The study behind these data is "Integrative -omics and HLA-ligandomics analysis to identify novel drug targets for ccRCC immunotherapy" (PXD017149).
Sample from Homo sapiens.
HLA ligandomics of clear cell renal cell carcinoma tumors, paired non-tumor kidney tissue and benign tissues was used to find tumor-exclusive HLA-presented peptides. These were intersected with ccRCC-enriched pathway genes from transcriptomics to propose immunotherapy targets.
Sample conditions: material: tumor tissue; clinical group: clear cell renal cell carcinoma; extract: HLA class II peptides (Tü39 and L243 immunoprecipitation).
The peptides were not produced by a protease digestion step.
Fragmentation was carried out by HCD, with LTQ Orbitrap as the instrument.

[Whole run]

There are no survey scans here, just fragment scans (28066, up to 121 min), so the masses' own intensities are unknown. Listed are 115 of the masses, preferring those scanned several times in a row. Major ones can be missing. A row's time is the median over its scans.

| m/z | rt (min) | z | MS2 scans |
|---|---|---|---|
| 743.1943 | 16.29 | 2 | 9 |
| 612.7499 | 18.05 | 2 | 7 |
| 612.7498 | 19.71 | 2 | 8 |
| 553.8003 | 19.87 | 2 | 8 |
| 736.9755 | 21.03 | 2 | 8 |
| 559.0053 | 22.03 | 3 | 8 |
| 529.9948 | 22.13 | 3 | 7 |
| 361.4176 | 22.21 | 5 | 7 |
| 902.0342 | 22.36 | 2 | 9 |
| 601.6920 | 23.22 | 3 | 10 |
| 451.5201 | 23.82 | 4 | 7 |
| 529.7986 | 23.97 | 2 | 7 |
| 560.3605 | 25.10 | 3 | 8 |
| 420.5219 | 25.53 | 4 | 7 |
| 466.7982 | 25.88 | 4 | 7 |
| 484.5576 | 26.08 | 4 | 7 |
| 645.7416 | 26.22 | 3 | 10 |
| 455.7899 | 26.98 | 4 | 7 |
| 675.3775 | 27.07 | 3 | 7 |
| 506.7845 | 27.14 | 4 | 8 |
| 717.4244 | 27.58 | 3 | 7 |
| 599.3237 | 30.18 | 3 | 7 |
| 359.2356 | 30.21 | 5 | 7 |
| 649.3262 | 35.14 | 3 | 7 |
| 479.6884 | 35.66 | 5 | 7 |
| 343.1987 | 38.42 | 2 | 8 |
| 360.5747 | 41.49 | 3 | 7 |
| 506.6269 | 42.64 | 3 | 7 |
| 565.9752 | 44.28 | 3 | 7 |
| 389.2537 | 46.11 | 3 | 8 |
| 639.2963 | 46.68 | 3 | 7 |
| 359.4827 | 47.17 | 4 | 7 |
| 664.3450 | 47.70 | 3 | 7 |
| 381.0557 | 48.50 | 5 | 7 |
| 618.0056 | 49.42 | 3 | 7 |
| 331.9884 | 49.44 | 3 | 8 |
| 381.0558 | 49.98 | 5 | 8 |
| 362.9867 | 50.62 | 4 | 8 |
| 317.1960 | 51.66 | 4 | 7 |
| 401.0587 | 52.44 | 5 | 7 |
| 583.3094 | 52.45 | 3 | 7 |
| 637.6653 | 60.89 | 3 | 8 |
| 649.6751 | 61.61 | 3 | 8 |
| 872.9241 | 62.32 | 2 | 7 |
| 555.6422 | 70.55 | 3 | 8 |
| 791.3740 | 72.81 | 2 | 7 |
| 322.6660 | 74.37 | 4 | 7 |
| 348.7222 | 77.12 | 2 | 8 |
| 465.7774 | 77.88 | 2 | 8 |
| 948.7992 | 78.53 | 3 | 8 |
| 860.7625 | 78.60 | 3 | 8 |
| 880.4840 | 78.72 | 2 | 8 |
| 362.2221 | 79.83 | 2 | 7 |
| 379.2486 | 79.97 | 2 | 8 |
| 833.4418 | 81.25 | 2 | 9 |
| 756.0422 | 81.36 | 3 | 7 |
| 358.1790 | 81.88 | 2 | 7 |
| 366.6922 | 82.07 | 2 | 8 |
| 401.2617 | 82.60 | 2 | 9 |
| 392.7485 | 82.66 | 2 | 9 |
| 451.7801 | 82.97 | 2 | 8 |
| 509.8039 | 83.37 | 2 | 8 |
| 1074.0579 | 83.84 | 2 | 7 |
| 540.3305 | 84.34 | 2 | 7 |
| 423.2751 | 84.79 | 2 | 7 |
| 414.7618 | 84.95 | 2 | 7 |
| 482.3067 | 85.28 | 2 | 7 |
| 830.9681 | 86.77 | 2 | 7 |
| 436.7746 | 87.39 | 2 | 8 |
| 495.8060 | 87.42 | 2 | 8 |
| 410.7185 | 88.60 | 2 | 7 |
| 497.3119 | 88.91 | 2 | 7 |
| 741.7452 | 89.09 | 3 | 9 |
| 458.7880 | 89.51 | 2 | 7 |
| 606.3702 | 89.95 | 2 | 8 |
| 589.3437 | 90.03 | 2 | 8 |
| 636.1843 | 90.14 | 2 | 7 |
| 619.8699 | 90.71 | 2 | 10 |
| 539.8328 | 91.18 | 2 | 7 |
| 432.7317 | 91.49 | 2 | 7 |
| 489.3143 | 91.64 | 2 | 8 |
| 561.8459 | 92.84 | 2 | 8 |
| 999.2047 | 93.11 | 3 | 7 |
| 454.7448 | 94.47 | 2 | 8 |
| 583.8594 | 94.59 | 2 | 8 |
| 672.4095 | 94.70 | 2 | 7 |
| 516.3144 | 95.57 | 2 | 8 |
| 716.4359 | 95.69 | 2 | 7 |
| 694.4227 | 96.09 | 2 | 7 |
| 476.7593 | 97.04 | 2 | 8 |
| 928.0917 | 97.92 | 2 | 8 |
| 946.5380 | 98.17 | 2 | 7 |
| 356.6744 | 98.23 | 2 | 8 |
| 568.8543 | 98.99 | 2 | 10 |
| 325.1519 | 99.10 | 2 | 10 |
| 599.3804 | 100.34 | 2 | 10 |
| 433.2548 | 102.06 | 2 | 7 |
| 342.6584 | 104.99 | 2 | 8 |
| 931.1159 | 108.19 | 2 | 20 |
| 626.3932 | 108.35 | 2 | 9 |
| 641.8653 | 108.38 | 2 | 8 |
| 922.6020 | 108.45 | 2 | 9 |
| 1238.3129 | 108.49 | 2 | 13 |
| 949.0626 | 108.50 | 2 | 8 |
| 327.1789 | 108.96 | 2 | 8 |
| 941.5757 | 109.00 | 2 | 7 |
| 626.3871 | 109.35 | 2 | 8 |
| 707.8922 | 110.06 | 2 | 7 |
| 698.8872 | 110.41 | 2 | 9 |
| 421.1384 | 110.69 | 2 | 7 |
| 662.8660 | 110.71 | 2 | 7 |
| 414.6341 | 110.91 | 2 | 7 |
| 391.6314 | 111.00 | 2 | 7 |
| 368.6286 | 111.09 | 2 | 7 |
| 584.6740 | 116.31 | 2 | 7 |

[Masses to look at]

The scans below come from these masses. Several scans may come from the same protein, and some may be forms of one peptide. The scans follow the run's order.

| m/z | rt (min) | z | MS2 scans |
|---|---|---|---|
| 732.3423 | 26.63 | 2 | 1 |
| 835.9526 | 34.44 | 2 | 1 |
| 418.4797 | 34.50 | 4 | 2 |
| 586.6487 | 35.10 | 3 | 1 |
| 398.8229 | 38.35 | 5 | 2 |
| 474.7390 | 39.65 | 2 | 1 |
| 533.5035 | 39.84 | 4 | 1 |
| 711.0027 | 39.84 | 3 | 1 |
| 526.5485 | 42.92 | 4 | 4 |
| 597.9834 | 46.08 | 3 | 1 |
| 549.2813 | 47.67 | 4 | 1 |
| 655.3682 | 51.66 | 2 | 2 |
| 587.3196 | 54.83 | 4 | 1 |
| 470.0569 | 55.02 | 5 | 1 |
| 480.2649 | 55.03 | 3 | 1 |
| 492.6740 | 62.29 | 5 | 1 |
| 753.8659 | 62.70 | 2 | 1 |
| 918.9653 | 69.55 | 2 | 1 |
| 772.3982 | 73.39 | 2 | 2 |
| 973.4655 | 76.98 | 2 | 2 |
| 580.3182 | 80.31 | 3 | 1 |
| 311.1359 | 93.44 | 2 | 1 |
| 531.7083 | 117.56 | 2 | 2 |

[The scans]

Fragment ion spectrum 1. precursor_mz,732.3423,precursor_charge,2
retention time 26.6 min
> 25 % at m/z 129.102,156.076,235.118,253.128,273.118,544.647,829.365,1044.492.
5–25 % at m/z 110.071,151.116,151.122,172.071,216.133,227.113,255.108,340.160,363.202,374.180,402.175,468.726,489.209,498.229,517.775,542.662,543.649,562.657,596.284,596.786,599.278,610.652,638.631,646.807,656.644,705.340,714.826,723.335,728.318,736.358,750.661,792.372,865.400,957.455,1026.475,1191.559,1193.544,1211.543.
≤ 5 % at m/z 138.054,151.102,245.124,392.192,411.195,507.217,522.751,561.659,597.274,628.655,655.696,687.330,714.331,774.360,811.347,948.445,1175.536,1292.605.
Best match: GNTFSKTETSASPH
Match probability: 99%
Peak labels: 110.071 (imm. H), 156.076 (y1), 172.071 (b2), 216.133 (SK internal), 235.118 (y2-H2O), 245.124 (a3), 253.128 (y2), 255.108 (b3-H2O), 273.118 (b3), 340.160 (y3), 363.202 (FSK internal), 402.175 (b4-H2O), 411.195 (y4), 489.209 (b5-H2O), 498.229 (y5), 507.217 (b5), 522.751 (y10++), 596.284 (y11++), 596.786 (y11++ isotope), 597.274 (b12-H2O++), 599.278 (y6), 646.807 (y12++), 723.335 (prec-H2O++), 728.318 (y7), 736.358 (b7), 811.347 (y8-H2O), 829.365 (y8), 865.400 (b8), 948.445 (b9-H2O), 957.455 (y9), 1026.475 (y10-H2O), 1044.492 (y10), 1191.559 (y11), 1193.544 (b12-H2O), 1211.543 (b12), 1292.605 (y12)

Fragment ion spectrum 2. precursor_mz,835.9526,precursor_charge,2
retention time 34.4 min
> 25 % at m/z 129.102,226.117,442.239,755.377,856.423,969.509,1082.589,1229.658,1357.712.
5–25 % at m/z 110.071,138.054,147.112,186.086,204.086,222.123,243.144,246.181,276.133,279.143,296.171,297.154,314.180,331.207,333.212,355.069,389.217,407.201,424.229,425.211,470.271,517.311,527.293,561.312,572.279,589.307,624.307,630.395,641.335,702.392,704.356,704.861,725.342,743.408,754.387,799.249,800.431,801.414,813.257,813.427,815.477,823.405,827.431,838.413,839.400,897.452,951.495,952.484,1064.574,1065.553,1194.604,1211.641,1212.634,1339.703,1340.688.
Best match: ANKQFLLTNNGHSVK
Match probability: 99%
Peak labels: 110.071 (imm. H), 129.102 (y1-H2O), 147.112 (y1), 186.086 (b2), 243.144 (NK internal), 246.181 (y2), 276.133 (QF internal), 296.171 (b3-H2O), 297.154 (b3-NH3), 314.180 (b3), 333.212 (y3), 389.217 (QFL internal), 424.229 (b4-H2O), 425.211 (b4-NH3), 442.239 (b4), 470.271 (y4), 517.311 (KQFL internal), 527.293 (y5), 561.312 (a5), 572.279 (b5-NH3), 589.307 (b5), 624.307 (y6-NH3), 641.335 (y6), 702.392 (b6), 704.356 (b13-H2O++), 704.861 (b13-H2O++ isotope), 743.408 (y13++), 754.387 (b14-NH3++), 755.377 (y7), 800.431 (y14++), 815.477 (b7), 827.431 (prec-NH3++), 838.413 (y8-H2O), 839.400 (y8-NH3), 856.423 (y8), 951.495 (y9-H2O), 952.484 (y9-NH3), 969.509 (y9), 1064.574 (y10-H2O), 1082.589 (y10), 1211.641 (y11-H2O), 1212.634 (y11-NH3), 1229.658 (y11), 1339.703 (y12-H2O), 1340.688 (y12-NH3), 1357.712 (y12)

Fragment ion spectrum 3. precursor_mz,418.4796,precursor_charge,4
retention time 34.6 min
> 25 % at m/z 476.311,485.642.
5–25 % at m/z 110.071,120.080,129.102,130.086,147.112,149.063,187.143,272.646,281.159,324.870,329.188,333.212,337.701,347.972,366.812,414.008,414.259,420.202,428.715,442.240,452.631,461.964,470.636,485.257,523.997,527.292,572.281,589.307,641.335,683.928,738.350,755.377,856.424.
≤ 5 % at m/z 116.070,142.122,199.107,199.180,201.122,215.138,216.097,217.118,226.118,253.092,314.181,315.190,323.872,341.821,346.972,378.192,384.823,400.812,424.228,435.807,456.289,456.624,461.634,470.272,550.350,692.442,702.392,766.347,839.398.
Same neutral mass as scan 2, at another charge and at about the same time. Recurring here: scan 2's b6, y1, y3, y4, y5, y6, y7 and y8.
Best match: ANKQFLLTNNGHSVK
Match probability: 99%
Peak labels: 110.071 (imm. H), 120.080 (imm. F), 129.102 (y1-H2O), 130.086 (y1-NH3), 147.112 (y1), 314.181 (b3), 333.212 (y3), 378.192 (y7++), 420.202 (y8-NH3++), 424.228 (b4-H2O), 428.715 (y8++), 442.240 (b4), 470.272 (y4), 485.257 (y9++), 527.292 (y5), 572.281 (b5-NH3), 589.307 (b5), 641.335 (y6), 702.392 (b6), 738.350 (y7-NH3), 755.377 (y7), 839.398 (y8-NH3), 856.424 (y8)

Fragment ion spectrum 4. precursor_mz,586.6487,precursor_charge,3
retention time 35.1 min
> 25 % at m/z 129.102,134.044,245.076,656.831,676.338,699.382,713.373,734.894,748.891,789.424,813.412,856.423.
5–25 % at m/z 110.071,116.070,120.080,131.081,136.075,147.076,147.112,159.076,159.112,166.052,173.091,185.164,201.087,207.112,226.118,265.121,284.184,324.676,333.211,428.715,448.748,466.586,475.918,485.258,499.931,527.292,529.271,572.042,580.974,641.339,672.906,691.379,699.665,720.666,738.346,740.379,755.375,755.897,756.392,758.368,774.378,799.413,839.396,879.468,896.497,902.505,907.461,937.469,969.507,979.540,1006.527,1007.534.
Relative to scan 2, the neutral mass is about 87.03 Da heavier. The peaks in common include that scan's y1, y3, y5, y6, y7, y8 and y9. Shifted by that mass: scan 2's b4 to 529.271 (b5 here), b5 to 676.338 (b6 here), b6 to 789.424 (b7 here), b7 to 902.505 (b8 here).
Best match: SANKQFLLTNNGHSVK
Match probability: 99%
Peak labels: 110.071 (imm. H), 120.080 (imm. F), 129.102 (y1-H2O), 131.081 (a2), 147.112 (y1), 159.076 (b2), 333.211 (y3), 428.715 (y8++), 485.258 (y9++), 527.292 (y5), 529.271 (b5), 580.974 (prec-NH3+++), 641.339 (y6), 676.338 (b6), 734.894 (y13-NH3++), 738.346 (y7-NH3), 755.375 (y7), 789.424 (b7), 839.396 (y8-NH3), 856.423 (y8), 879.468 (prec++), 902.505 (b8), 969.507 (y9)

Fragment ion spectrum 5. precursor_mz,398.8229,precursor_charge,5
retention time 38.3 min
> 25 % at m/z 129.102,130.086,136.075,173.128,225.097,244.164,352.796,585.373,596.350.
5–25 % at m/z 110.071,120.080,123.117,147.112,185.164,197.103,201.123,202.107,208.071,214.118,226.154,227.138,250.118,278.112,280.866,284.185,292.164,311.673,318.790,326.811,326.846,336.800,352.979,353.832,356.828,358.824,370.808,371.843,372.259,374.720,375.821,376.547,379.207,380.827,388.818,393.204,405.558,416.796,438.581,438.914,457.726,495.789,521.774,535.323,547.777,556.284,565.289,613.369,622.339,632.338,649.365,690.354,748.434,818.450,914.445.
Best match: SHLRQYEKSIVNYKPK
Match probability: 99%
Peak labels: 110.071 (imm. H), 129.102 (y1-H2O), 130.086 (y1-NH3), 136.075 (imm. Y), 147.112 (y1), 197.103 (a2), 225.097 (b2), 226.154 (y2-H2O), 227.138 (y2-NH3), 244.164 (y2), 311.673 (b5++), 372.259 (y3), 374.720 (y6++), 393.204 (b6++), 457.726 (b7++), 521.774 (b8++), 535.323 (y4), 556.284 (b9-H2O++), 565.289 (b9++), 622.339 (b5), 632.338 (y5-NH3), 649.365 (y5), 748.434 (y6), 818.450 (y13-NH3++), 914.445 (b7)

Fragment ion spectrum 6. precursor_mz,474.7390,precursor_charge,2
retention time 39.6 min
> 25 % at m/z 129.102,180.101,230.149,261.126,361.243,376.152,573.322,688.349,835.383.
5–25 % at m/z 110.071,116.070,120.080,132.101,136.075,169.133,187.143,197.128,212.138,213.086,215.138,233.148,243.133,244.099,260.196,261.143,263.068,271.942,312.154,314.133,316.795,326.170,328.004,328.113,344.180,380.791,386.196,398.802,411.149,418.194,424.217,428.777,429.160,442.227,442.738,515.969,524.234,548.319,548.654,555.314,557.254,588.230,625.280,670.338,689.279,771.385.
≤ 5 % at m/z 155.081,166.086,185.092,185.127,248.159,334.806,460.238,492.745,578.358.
Best match: LM(+15.99)DPDTKL
Match probability: 95%
Peak labels: 132.101 (y1), 197.128 (b2-CH4SO), 260.196 (y2), 261.126 (b2), 312.154 (b3-CH4SO), 314.133 (PDT internal), 328.113 (DPD internal), 361.243 (y3), 376.152 (b3), 386.196 (y7-CH4SO++), 418.194 (y7++), 429.160 (DPDT internal), 442.227 (PDTK internal), 442.738 (prec-CH4SO++), 524.234 (b5-CH4SO), 555.314 (y5-H2O), 573.322 (y5), 588.230 (b5), 625.280 (b6-CH4SO), 670.338 (y6-H2O), 688.349 (y6), 689.279 (b6), 771.385 (y7-CH4SO), 835.383 (y7)

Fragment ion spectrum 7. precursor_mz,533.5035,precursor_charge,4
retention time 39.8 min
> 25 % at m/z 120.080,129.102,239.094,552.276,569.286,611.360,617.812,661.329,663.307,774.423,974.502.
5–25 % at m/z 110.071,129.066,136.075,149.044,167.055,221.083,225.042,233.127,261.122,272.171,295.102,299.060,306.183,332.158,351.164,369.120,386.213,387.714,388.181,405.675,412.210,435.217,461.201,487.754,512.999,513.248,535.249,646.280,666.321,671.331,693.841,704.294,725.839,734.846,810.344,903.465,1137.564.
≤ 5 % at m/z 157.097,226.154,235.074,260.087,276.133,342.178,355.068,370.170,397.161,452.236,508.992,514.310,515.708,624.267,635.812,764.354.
Best match: KSGDFQM(+15.99)SPYAEYPKNPR
Match probability: 99%
Peak labels: 120.080 (imm. F), 136.075 (imm. Y), 226.154 (PK internal), 233.127 (PY-CO internal), 235.074 (M(+15.99)S internal), 260.087 (SGD internal), 261.122 (PY internal), 272.171 (y2), 276.133 (FQ internal), 306.183 (y5++), 332.158 (b6++), 370.170 (b4-H2O), 386.213 (y3), 387.714 (y6++), 388.181 (b4), 397.161 (b7-NH3++), 405.675 (b7++), 412.210 (y10+++), 452.236 (y7++), 461.201 (PYAE internal), 487.754 (y8++), 514.310 (y4), 535.249 (b5), 569.286 (y9++), 611.360 (y5), 617.812 (y10++), 624.267 (PYAEY internal), 646.280 (b6-NH3), 661.329 (y11++), 663.307 (b6), 725.839 (y12-H2O++), 734.846 (y12++), 774.423 (y6), 810.344 (b7), 903.465 (y7), 974.502 (y8), 1137.564 (y9)

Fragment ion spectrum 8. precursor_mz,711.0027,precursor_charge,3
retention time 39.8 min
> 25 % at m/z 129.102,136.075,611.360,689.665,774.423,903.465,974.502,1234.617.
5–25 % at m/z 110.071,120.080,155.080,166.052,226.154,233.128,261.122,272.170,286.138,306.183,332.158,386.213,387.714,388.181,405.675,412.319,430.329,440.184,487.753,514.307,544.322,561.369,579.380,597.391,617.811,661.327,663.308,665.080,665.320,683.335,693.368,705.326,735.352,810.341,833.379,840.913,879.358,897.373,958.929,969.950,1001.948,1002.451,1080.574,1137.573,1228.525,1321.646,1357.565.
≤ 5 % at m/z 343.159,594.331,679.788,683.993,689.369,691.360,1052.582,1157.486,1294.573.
The same neutral mass as scan 7, in a different charge state and at about the same time. The peaks in common include that scan's y6, y6++, y7, y8, y8++, y9, y10++ and y11++.
Best match: KSGDFQM(+15.99)SPYAEYPKNPR
Match probability: 99%
Peak labels: 120.080 (imm. F), 136.075 (imm. Y), 226.154 (PK internal), 233.128 (PY-CO internal), 261.122 (PY internal), 272.170 (y2), 306.183 (y5++), 332.158 (b6++), 386.213 (y3), 387.714 (y6++), 388.181 (b4), 405.675 (b7++), 440.184 (b8-H2O++), 487.753 (y8++), 514.307 (y4), 594.331 (y5-NH3), 611.360 (y5), 617.811 (y10++), 661.327 (y11++), 663.308 (b6), 689.665 (prec-CH4SO+++), 705.326 (prec-NH3+++), 774.423 (y6), 810.341 (b7), 833.379 (b8-CH4SO), 879.358 (b8-H2O), 897.373 (b8), 903.465 (y7), 969.950 (y17-CH4SO++), 974.502 (y8), 1001.948 (y17++), 1002.451 (y17++ isotope), 1137.573 (y9), 1157.486 (b10), 1228.525 (b11), 1234.617 (y10), 1321.646 (y11), 1357.565 (b12)

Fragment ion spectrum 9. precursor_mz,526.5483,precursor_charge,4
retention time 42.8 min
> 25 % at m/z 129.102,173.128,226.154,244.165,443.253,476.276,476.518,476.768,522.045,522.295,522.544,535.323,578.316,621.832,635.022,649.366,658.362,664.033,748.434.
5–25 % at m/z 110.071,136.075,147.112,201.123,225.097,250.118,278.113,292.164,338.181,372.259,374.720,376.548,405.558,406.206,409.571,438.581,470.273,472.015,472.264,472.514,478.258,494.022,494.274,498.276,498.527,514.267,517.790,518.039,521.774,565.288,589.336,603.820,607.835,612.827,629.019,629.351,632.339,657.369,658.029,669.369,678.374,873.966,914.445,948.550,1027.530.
Against scan 5, this peptide measures about 113.09 Da heavier. Recurring here: scan 5's y1, y2, y3, y4, y5, y6 and y6++. Moved by the same mass, divided by the ion's charge: that scan's b2 to 338.181 (b3 here), b7 to 1027.530 (b8 here), b7++ to 514.267 (b8++ here), b8++ to 578.316 (b9++ here), b9++ to 621.832 (b10++ here).
Best match: LSHLRQYEKSIVNYKPK
Match probability: 99%
Peak labels: 110.071 (imm. H), 129.102 (y1-H2O), 136.075 (imm. Y), 147.112 (y1), 173.128 (a2), 201.123 (b2), 225.097 (SH internal), 226.154 (y2-H2O), 244.165 (y2), 250.118 (NY-CO internal), 278.113 (NY internal), 292.164 (YK internal), 338.181 (b3), 372.259 (y3), 374.720 (y6++), 406.206 (NYK internal), 476.518 (y15++++), 476.768 (y15++++ isotope), 498.276 (y16++++), 498.527 (y16++++ isotope), 514.267 (b8++), 522.045 (prec-H2O++++), 522.295 (prec-NH3++++), 522.544 (prec-NH3++++ isotope), 535.323 (y4), 578.316 (b9++), 589.336 (y14+++), 612.827 (b10-H2O++), 621.832 (b10++), 632.339 (y5-NH3), 635.022 (y15+++), 649.366 (y5), 664.033 (y16+++), 669.369 (b11-H2O++), 678.374 (b11++), 748.434 (y6), 948.550 (y8), 1027.530 (b8)

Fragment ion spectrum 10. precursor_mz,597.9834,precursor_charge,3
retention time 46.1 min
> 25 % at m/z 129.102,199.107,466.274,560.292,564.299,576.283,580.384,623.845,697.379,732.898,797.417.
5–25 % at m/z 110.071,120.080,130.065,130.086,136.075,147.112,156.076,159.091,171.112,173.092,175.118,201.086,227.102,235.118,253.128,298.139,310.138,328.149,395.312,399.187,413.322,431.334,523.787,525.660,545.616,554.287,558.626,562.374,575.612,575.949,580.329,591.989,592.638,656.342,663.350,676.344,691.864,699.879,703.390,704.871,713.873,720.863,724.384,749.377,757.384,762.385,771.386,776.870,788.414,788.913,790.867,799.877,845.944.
Best match: TPEAFSLDSSLRGKQR
Match probability: 99%
Peak labels: 120.080 (imm. F), 171.112 (a2), 173.092 (EA-CO internal), 175.118 (y1), 199.107 (b2), 201.086 (EA internal), 227.102 (PE internal), 298.139 (PEA internal), 310.138 (b3-H2O), 328.149 (b3), 399.187 (b4), 466.274 (y8++), 523.787 (y9++), 564.299 (y15+++), 580.329 (y10++), 623.845 (y11++), 697.379 (y12++), 724.384 (y13-NH3++), 732.898 (y13++), 788.414 (y14-H2O++), 788.913 (y14-H2O++ isotope), 797.417 (y14++), 845.944 (y15++)

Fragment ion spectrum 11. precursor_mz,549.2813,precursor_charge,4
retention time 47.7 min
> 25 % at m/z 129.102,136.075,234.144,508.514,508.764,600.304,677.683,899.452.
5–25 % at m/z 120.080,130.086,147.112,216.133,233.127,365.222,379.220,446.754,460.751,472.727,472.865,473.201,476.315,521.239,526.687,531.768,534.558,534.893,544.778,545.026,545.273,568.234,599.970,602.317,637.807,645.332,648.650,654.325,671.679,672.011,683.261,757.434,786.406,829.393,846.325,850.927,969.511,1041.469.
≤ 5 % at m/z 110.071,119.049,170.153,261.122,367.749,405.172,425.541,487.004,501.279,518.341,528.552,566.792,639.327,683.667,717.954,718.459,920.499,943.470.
Best match: YPEKRFVPDGNRISWDSK
Match probability: 90%
Peak labels: 120.080 (imm. F), 129.102 (y1-H2O), 130.086 (y1-NH3), 136.075 (imm. Y), 147.112 (y1), 216.133 (y2-H2O), 233.127 (a2), 234.144 (y2), 261.122 (b2), 425.541 (y11+++), 460.751 (b7++), 508.514 (y17++++), 508.764 (y17++++ isotope), 531.768 (y9++), 544.778 (prec-H2O++++), 545.026 (prec-NH3++++), 545.273 (prec-NH3++++ isotope), 566.792 (b9++), 602.317 (y15+++), 637.807 (y11++), 645.332 (y16+++), 654.325 (b16+++), 677.683 (y17+++), 757.434 (PEKRFV internal), 920.499 (b7)

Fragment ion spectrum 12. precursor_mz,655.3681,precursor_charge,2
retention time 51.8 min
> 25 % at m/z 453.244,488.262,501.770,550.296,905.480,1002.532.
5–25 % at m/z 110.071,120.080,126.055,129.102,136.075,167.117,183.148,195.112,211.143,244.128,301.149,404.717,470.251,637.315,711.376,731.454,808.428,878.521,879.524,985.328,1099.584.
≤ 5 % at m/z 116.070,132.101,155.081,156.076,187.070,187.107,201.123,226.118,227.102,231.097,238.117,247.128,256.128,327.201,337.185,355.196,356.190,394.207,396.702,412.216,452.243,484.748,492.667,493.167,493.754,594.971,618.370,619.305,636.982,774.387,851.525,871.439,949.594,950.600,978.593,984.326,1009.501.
Best match: PLPPPPPPRGGDL
Match probability: 98%
Peak labels: 132.101 (y1), 167.117 (PP-CO internal), 183.148 (a2), 195.112 (PP internal), 211.143 (b2), 247.128 (y2), 356.190 (y7++), 404.717 (y8++), 453.244 (y9++), 501.770 (y10++), 550.296 (y11++), 711.376 (y7), 808.428 (y8), 905.480 (y9), 1002.532 (y10), 1099.584 (y11)

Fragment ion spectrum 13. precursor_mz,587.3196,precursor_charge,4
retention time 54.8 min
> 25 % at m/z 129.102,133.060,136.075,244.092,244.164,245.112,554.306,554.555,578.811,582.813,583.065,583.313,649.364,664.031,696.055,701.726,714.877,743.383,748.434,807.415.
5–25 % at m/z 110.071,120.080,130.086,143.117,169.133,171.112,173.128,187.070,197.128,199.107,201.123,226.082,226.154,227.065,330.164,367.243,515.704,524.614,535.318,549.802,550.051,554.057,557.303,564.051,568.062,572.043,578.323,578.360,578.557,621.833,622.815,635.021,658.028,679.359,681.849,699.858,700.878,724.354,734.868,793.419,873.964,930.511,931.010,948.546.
Relative to scan 9, the neutral mass is about 243.09 Da heavier. The peaks in common include scan 9's y2, y4, y5, y6, y8, y15+++ and y16+++. Shifted by that mass, divided by the ion's charge: that scan's b9++ to 699.858 (b11++ here).
Best match: DQLSHLRQYEKSIVNYKPK
Match probability: 99%
Peak labels: 110.071 (imm. H), 129.102 (y1-H2O), 130.086 (y1-NH3), 136.075 (imm. Y), 173.128 (LS-CO internal), 201.123 (LS internal), 226.082 (b2-H2O), 226.154 (y2-H2O), 227.065 (b2-NH3), 244.092 (b2), 244.164 (y2), 535.318 (y4), 582.813 (prec-H2O++++), 583.065 (prec-NH3++++), 583.313 (prec-NH3++++ isotope), 635.021 (y15+++), 649.364 (y5), 664.031 (y16+++), 699.858 (b11++), 701.726 (y17+++), 748.434 (y6), 948.546 (y8)

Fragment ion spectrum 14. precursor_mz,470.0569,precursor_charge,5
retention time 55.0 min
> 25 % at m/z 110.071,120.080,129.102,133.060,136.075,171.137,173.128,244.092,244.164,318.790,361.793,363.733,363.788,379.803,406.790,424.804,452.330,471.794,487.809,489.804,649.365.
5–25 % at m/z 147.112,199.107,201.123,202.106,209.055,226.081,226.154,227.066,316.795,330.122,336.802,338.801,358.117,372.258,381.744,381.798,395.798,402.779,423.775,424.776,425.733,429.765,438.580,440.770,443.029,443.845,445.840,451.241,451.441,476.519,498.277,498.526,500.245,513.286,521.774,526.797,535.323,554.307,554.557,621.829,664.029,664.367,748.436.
Same neutral mass as scan 13, in a different charge state and at about the same time. Shared peaks include scan 13's b2, y2, y4, y5, y6 and y16+++.
Best match: DQLSHLRQYEKSIVNYKPK
Match probability: 99%
Peak labels: 110.071 (imm. H), 129.102 (y1-H2O), 136.075 (imm. Y), 147.112 (y1), 226.081 (b2-H2O), 226.154 (y2-H2O), 227.066 (b2-NH3), 244.092 (b2), 244.164 (y2), 372.258 (y3), 425.733 (b7++), 535.323 (y4), 649.365 (y5), 664.029 (y16+++), 664.367 (y16+++ isotope), 748.436 (y6)

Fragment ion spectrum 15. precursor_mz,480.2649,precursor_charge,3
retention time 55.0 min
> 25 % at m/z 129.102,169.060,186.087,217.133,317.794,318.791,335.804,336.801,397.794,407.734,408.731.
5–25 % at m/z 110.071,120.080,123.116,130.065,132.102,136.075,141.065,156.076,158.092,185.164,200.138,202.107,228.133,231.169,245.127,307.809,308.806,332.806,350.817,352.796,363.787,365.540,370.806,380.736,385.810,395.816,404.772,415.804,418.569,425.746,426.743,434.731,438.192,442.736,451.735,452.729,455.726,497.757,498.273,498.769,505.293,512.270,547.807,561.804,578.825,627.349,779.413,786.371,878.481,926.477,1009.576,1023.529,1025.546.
Best match: ANPFGGASHAKGIVL
Match probability: 90%
Peak labels: 110.071 (imm. H), 120.080 (imm. F), 132.102 (y1), 158.092 (a2), 169.060 (b2-NH3), 186.087 (b2), 231.169 (y2), 418.569 (y13+++), 505.293 (y11++), 578.825 (y12++), 627.349 (y13++), 1009.576 (y11)

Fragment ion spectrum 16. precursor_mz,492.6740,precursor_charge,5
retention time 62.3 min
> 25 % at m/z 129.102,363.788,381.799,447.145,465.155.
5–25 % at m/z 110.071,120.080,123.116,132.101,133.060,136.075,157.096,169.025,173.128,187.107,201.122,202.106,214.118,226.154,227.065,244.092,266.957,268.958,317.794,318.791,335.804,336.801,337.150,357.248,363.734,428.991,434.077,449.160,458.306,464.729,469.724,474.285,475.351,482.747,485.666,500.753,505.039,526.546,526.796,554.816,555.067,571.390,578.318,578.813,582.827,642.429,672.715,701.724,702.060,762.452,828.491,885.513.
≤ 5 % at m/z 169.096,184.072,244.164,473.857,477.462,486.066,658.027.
Compared with scan 13, the neutral mass is about 113.08 Da heavier. Shared peaks include scan 13's b2. Moved by the same mass, divided by the ion's charge: scan 13's y2 to 357.248 (y3 here), y5 to 762.452 (y6 here), y15+++ to 672.715 (y16+++ here), y16+++ to 701.724 (y17+++ here).
Best match: DQLSHLRQYEKSIVNYKPKI
Match probability: 90%
Peak labels: 110.071 (imm. H), 132.101 (y1), 136.075 (imm. Y), 227.065 (b2-NH3), 244.092 (b2), 357.248 (y3), 672.715 (y16+++), 701.724 (y17+++), 702.060 (y17+++ isotope), 762.452 (y6)

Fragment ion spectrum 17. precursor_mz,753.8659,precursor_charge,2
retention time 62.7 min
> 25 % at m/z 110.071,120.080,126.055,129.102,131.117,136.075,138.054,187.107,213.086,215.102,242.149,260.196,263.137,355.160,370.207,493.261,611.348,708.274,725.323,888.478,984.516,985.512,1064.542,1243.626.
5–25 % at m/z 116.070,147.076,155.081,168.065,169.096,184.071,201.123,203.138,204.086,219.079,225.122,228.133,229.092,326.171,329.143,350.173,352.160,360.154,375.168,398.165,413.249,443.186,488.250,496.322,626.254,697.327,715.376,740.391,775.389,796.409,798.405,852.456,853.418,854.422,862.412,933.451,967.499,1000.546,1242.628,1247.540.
Best match: DVNNPDFKAGVM(+15.99)AL
Match probability: 99%
Peak labels: 120.080 (imm. F), 187.107 (a2), 203.138 (y2), 215.102 (b2), 329.143 (b3), 350.173 (y3), 443.186 (b4), 852.456 (y8), 1000.546 (y10-CH4SO), 1064.542 (y10)

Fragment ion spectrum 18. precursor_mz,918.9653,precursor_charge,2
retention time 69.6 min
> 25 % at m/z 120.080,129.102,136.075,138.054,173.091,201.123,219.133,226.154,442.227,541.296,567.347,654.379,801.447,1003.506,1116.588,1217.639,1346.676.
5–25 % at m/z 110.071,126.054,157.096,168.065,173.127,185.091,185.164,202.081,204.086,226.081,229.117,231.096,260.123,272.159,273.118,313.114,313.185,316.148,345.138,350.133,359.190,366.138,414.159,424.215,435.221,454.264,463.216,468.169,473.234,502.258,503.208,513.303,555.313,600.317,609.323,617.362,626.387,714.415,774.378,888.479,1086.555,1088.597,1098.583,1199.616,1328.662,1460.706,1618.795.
Best match: SPKEVIFSDITENSATV
Match probability: 99%
Peak labels: 120.080 (imm. F), 157.096 (a2), 173.091 (AT internal), 185.091 (b2), 201.123 (y2-H2O), 202.081 (NS internal), 219.133 (y2), 226.154 (PK internal), 229.117 (EV internal), 231.096 (TE internal), 260.123 (SAT internal), 272.159 (y3-H2O), 273.118 (NSA internal), 313.185 (b3), 316.148 (SDI internal), 345.138 (TEN internal), 350.133 (FSD internal), 359.190 (y4-H2O), 424.215 (b4-H2O), 442.227 (b4), 454.264 (PKEV internal), 463.216 (IFSD internal), 473.234 (y5-H2O), 502.258 (b9++), 513.303 (a5), 541.296 (b5), 567.347 (PKEVI internal), 600.317 (b11-H2O++), 609.323 (b11++), 626.387 (a6), 654.379 (b6), 714.415 (PKEVIF internal), 774.378 (b14++), 801.447 (b7), 888.479 (b8), 1003.506 (b9), 1088.597 (a10), 1098.583 (b10-H2O), 1116.588 (b10), 1199.616 (b11-H2O), 1217.639 (b11), 1328.662 (b12-H2O), 1346.676 (b12), 1618.795 (b15)

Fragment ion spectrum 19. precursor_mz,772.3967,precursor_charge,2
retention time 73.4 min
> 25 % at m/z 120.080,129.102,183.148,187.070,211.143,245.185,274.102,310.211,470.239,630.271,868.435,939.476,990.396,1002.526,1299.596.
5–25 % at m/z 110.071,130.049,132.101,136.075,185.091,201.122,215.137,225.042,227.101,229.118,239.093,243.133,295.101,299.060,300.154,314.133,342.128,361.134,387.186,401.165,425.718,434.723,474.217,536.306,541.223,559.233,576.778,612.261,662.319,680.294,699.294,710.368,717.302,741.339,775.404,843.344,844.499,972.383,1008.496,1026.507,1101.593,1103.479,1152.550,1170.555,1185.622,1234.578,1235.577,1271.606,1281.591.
Best match: PLVPESSSAASSGELL
Match probability: 99%
Peak labels: 132.101 (y1), 183.148 (a2), 211.143 (b2), 245.185 (y2), 274.102 (SGE internal), 300.154 (GEL internal), 310.211 (b3), 314.133 (PES internal), 361.134 (SSGE internal), 387.186 (SGEL internal), 401.165 (PESS internal), 536.306 (b5), 559.233 (PESSSA internal), 710.368 (b7), 868.435 (b9), 939.476 (b10), 1026.507 (b11), 1152.550 (b13-H2O), 1170.555 (b13), 1234.578 (y13), 1235.577 (y13 isotope), 1271.606 (a14), 1281.591 (b14-H2O), 1299.596 (b14)

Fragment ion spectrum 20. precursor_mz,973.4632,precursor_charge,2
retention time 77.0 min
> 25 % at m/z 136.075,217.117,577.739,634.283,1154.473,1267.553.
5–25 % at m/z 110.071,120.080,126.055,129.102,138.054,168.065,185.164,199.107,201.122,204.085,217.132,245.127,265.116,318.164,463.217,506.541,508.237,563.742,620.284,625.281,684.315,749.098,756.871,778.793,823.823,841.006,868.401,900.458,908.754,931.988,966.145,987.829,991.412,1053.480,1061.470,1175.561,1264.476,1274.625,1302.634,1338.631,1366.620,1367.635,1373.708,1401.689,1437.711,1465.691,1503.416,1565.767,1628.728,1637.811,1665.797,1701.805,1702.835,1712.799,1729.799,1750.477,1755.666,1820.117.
Best match: DNEM(+15.99)RVTEYLVVYTPT
Match probability: 90%
Peak labels: 136.075 (imm. Y), 199.107 (y2-H2O), 201.122 (VT internal), 217.117 (y2), 265.116 (YT internal), 318.164 (y3), 463.217 (y4-H2O), 577.739 (b9++), 625.281 (b10-H2O++), 634.283 (b10++), 991.412 (b8), 1154.473 (b9), 1267.553 (b10), 1338.631 (a11), 1366.620 (b11), 1367.635 (b11 isotope), 1401.689 (b12-CH4SO), 1465.691 (b12), 1665.797 (b14-CH4SO), 1701.805 (a14), 1729.799 (b14)

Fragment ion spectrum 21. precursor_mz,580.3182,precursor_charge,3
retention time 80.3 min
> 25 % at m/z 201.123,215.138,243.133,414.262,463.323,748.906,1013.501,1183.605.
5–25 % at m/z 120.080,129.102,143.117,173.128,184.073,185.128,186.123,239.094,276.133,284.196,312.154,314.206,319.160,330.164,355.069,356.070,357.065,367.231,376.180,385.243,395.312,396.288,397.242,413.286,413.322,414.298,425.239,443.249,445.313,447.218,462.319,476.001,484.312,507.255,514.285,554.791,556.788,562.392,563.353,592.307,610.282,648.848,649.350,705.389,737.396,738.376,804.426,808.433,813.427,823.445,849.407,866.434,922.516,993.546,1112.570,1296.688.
Best match: IESLIAVFQKYAGKDG
Match probability: 99%
Peak labels: 120.080 (imm. F), 173.128 (SL-CO internal), 185.128 (IA internal), 186.123 (GK internal), 201.123 (SL internal), 215.138 (a2), 243.133 (b2), 276.133 (FQ internal), 284.196 (IAV internal), 312.154 (b3-H2O), 314.206 (SLI internal), 319.160 (y3), 330.164 (b3), 376.180 (y4), 385.243 (SLIA internal), 425.239 (b4-H2O), 443.249 (b4), 447.218 (y5), 507.255 (y9++), 556.788 (y10++), 592.307 (y11++), 610.282 (y6), 648.848 (y12++), 649.350 (y12++ isotope), 705.389 (y13++), 738.376 (y7), 748.906 (y14++), 804.426 (y15-H2O++), 813.427 (y15++), 823.445 (b15-H2O++), 849.407 (y8-NH3), 866.434 (y8), 1013.501 (y9), 1112.570 (y10), 1183.605 (y11), 1296.688 (y12)

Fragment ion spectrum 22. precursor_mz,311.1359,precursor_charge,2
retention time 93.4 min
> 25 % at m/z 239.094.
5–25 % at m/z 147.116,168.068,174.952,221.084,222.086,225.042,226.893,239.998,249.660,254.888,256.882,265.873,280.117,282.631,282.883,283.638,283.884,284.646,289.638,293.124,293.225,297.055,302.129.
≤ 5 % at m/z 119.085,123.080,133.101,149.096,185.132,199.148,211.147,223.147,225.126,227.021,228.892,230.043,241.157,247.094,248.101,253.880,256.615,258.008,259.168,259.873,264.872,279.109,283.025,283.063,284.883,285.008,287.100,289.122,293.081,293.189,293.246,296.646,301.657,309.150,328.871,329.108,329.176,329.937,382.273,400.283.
Best match: none found

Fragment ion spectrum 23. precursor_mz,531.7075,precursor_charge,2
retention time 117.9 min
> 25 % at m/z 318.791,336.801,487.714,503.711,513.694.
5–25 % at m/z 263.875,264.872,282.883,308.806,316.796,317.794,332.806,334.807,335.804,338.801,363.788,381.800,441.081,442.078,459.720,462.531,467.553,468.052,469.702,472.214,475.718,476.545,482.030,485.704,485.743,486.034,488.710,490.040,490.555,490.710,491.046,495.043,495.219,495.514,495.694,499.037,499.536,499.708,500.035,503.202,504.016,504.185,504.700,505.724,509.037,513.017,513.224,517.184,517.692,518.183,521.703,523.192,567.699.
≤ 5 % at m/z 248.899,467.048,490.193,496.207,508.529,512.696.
Best match: unknown

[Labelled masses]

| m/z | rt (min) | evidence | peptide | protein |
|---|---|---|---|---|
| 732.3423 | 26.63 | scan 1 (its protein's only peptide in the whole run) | GNTFSKTETSASPH | HCK (rests on one peptide) |
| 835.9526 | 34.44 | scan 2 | ANKQFLLTNNGHSVK | CA12 |
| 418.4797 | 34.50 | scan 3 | ANKQFLLTNNGHSVK | CA12 |
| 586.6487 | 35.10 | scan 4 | SANKQFLLTNNGHSVK | CA12 |
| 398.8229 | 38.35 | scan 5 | SHLRQYEKSIVNYKPK | ACTN1 |
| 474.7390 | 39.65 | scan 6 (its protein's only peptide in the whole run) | LM(+15.99)DPDTKL | ARPC3 (rests on one peptide) |
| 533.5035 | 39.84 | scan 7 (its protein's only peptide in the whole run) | KSGDFQM(+15.99)SPYAEYPKNPR | HEG1 (rests on one peptide) |
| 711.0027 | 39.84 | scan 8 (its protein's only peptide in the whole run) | KSGDFQM(+15.99)SPYAEYPKNPR | HEG1 (rests on one peptide) |
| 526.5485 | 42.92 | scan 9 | LSHLRQYEKSIVNYKPK | ACTN1 |
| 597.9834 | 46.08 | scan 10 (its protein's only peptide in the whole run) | TPEAFSLDSSLRGKQR | PTPN23 (rests on one peptide) |
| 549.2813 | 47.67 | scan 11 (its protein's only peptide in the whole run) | YPEKRFVPDGNRISWDSK | KDR (rests on one peptide) |
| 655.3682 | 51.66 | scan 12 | PLPPPPPPRGGDL | HNRNPK |
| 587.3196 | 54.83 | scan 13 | DQLSHLRQYEKSIVNYKPK | ACTN1 |
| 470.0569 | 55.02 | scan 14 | DQLSHLRQYEKSIVNYKPK | ACTN1 |
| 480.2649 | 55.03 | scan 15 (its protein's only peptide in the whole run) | ANPFGGASHAKGIVL | RPS23 (rests on one peptide) |
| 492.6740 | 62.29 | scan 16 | DQLSHLRQYEKSIVNYKPKI | ACTN1 |
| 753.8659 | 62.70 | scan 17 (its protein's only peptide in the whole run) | DVNNPDFKAGVM(+15.99)AL | RTRAF (rests on one peptide) |
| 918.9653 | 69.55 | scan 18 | SPKEVIFSDITENSATV | TNC |
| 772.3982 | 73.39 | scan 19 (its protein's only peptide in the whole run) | PLVPESSSAASSGELL | GORASP2 (rests on one peptide) |
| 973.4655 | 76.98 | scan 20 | DNEM(+15.99)RVTEYLVVYTPT | TNC |
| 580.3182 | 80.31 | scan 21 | IESLIAVFQKYAGKDG | S100A11 |
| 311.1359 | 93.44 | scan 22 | unknown | - |
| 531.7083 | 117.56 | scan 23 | unknown | - |

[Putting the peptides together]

- Scans 2, 3 and 4: 2 peptides of Carbonic anhydrase 12 (CA12, O43570). These scans cover residues 82-97 of its 354 residues.
- Scans 5, 9, 13, 14 and 16: 4 peptides of Alpha-actinin-1 (ACTN1, P12814). These scans cover residues 666-685 of its 892 residues.
- Scans 18 and 20: 2 peptides of Tenascin (TNC, P24821). These scans cover residues 644-659 and 1712-1728 of its 2201 residues.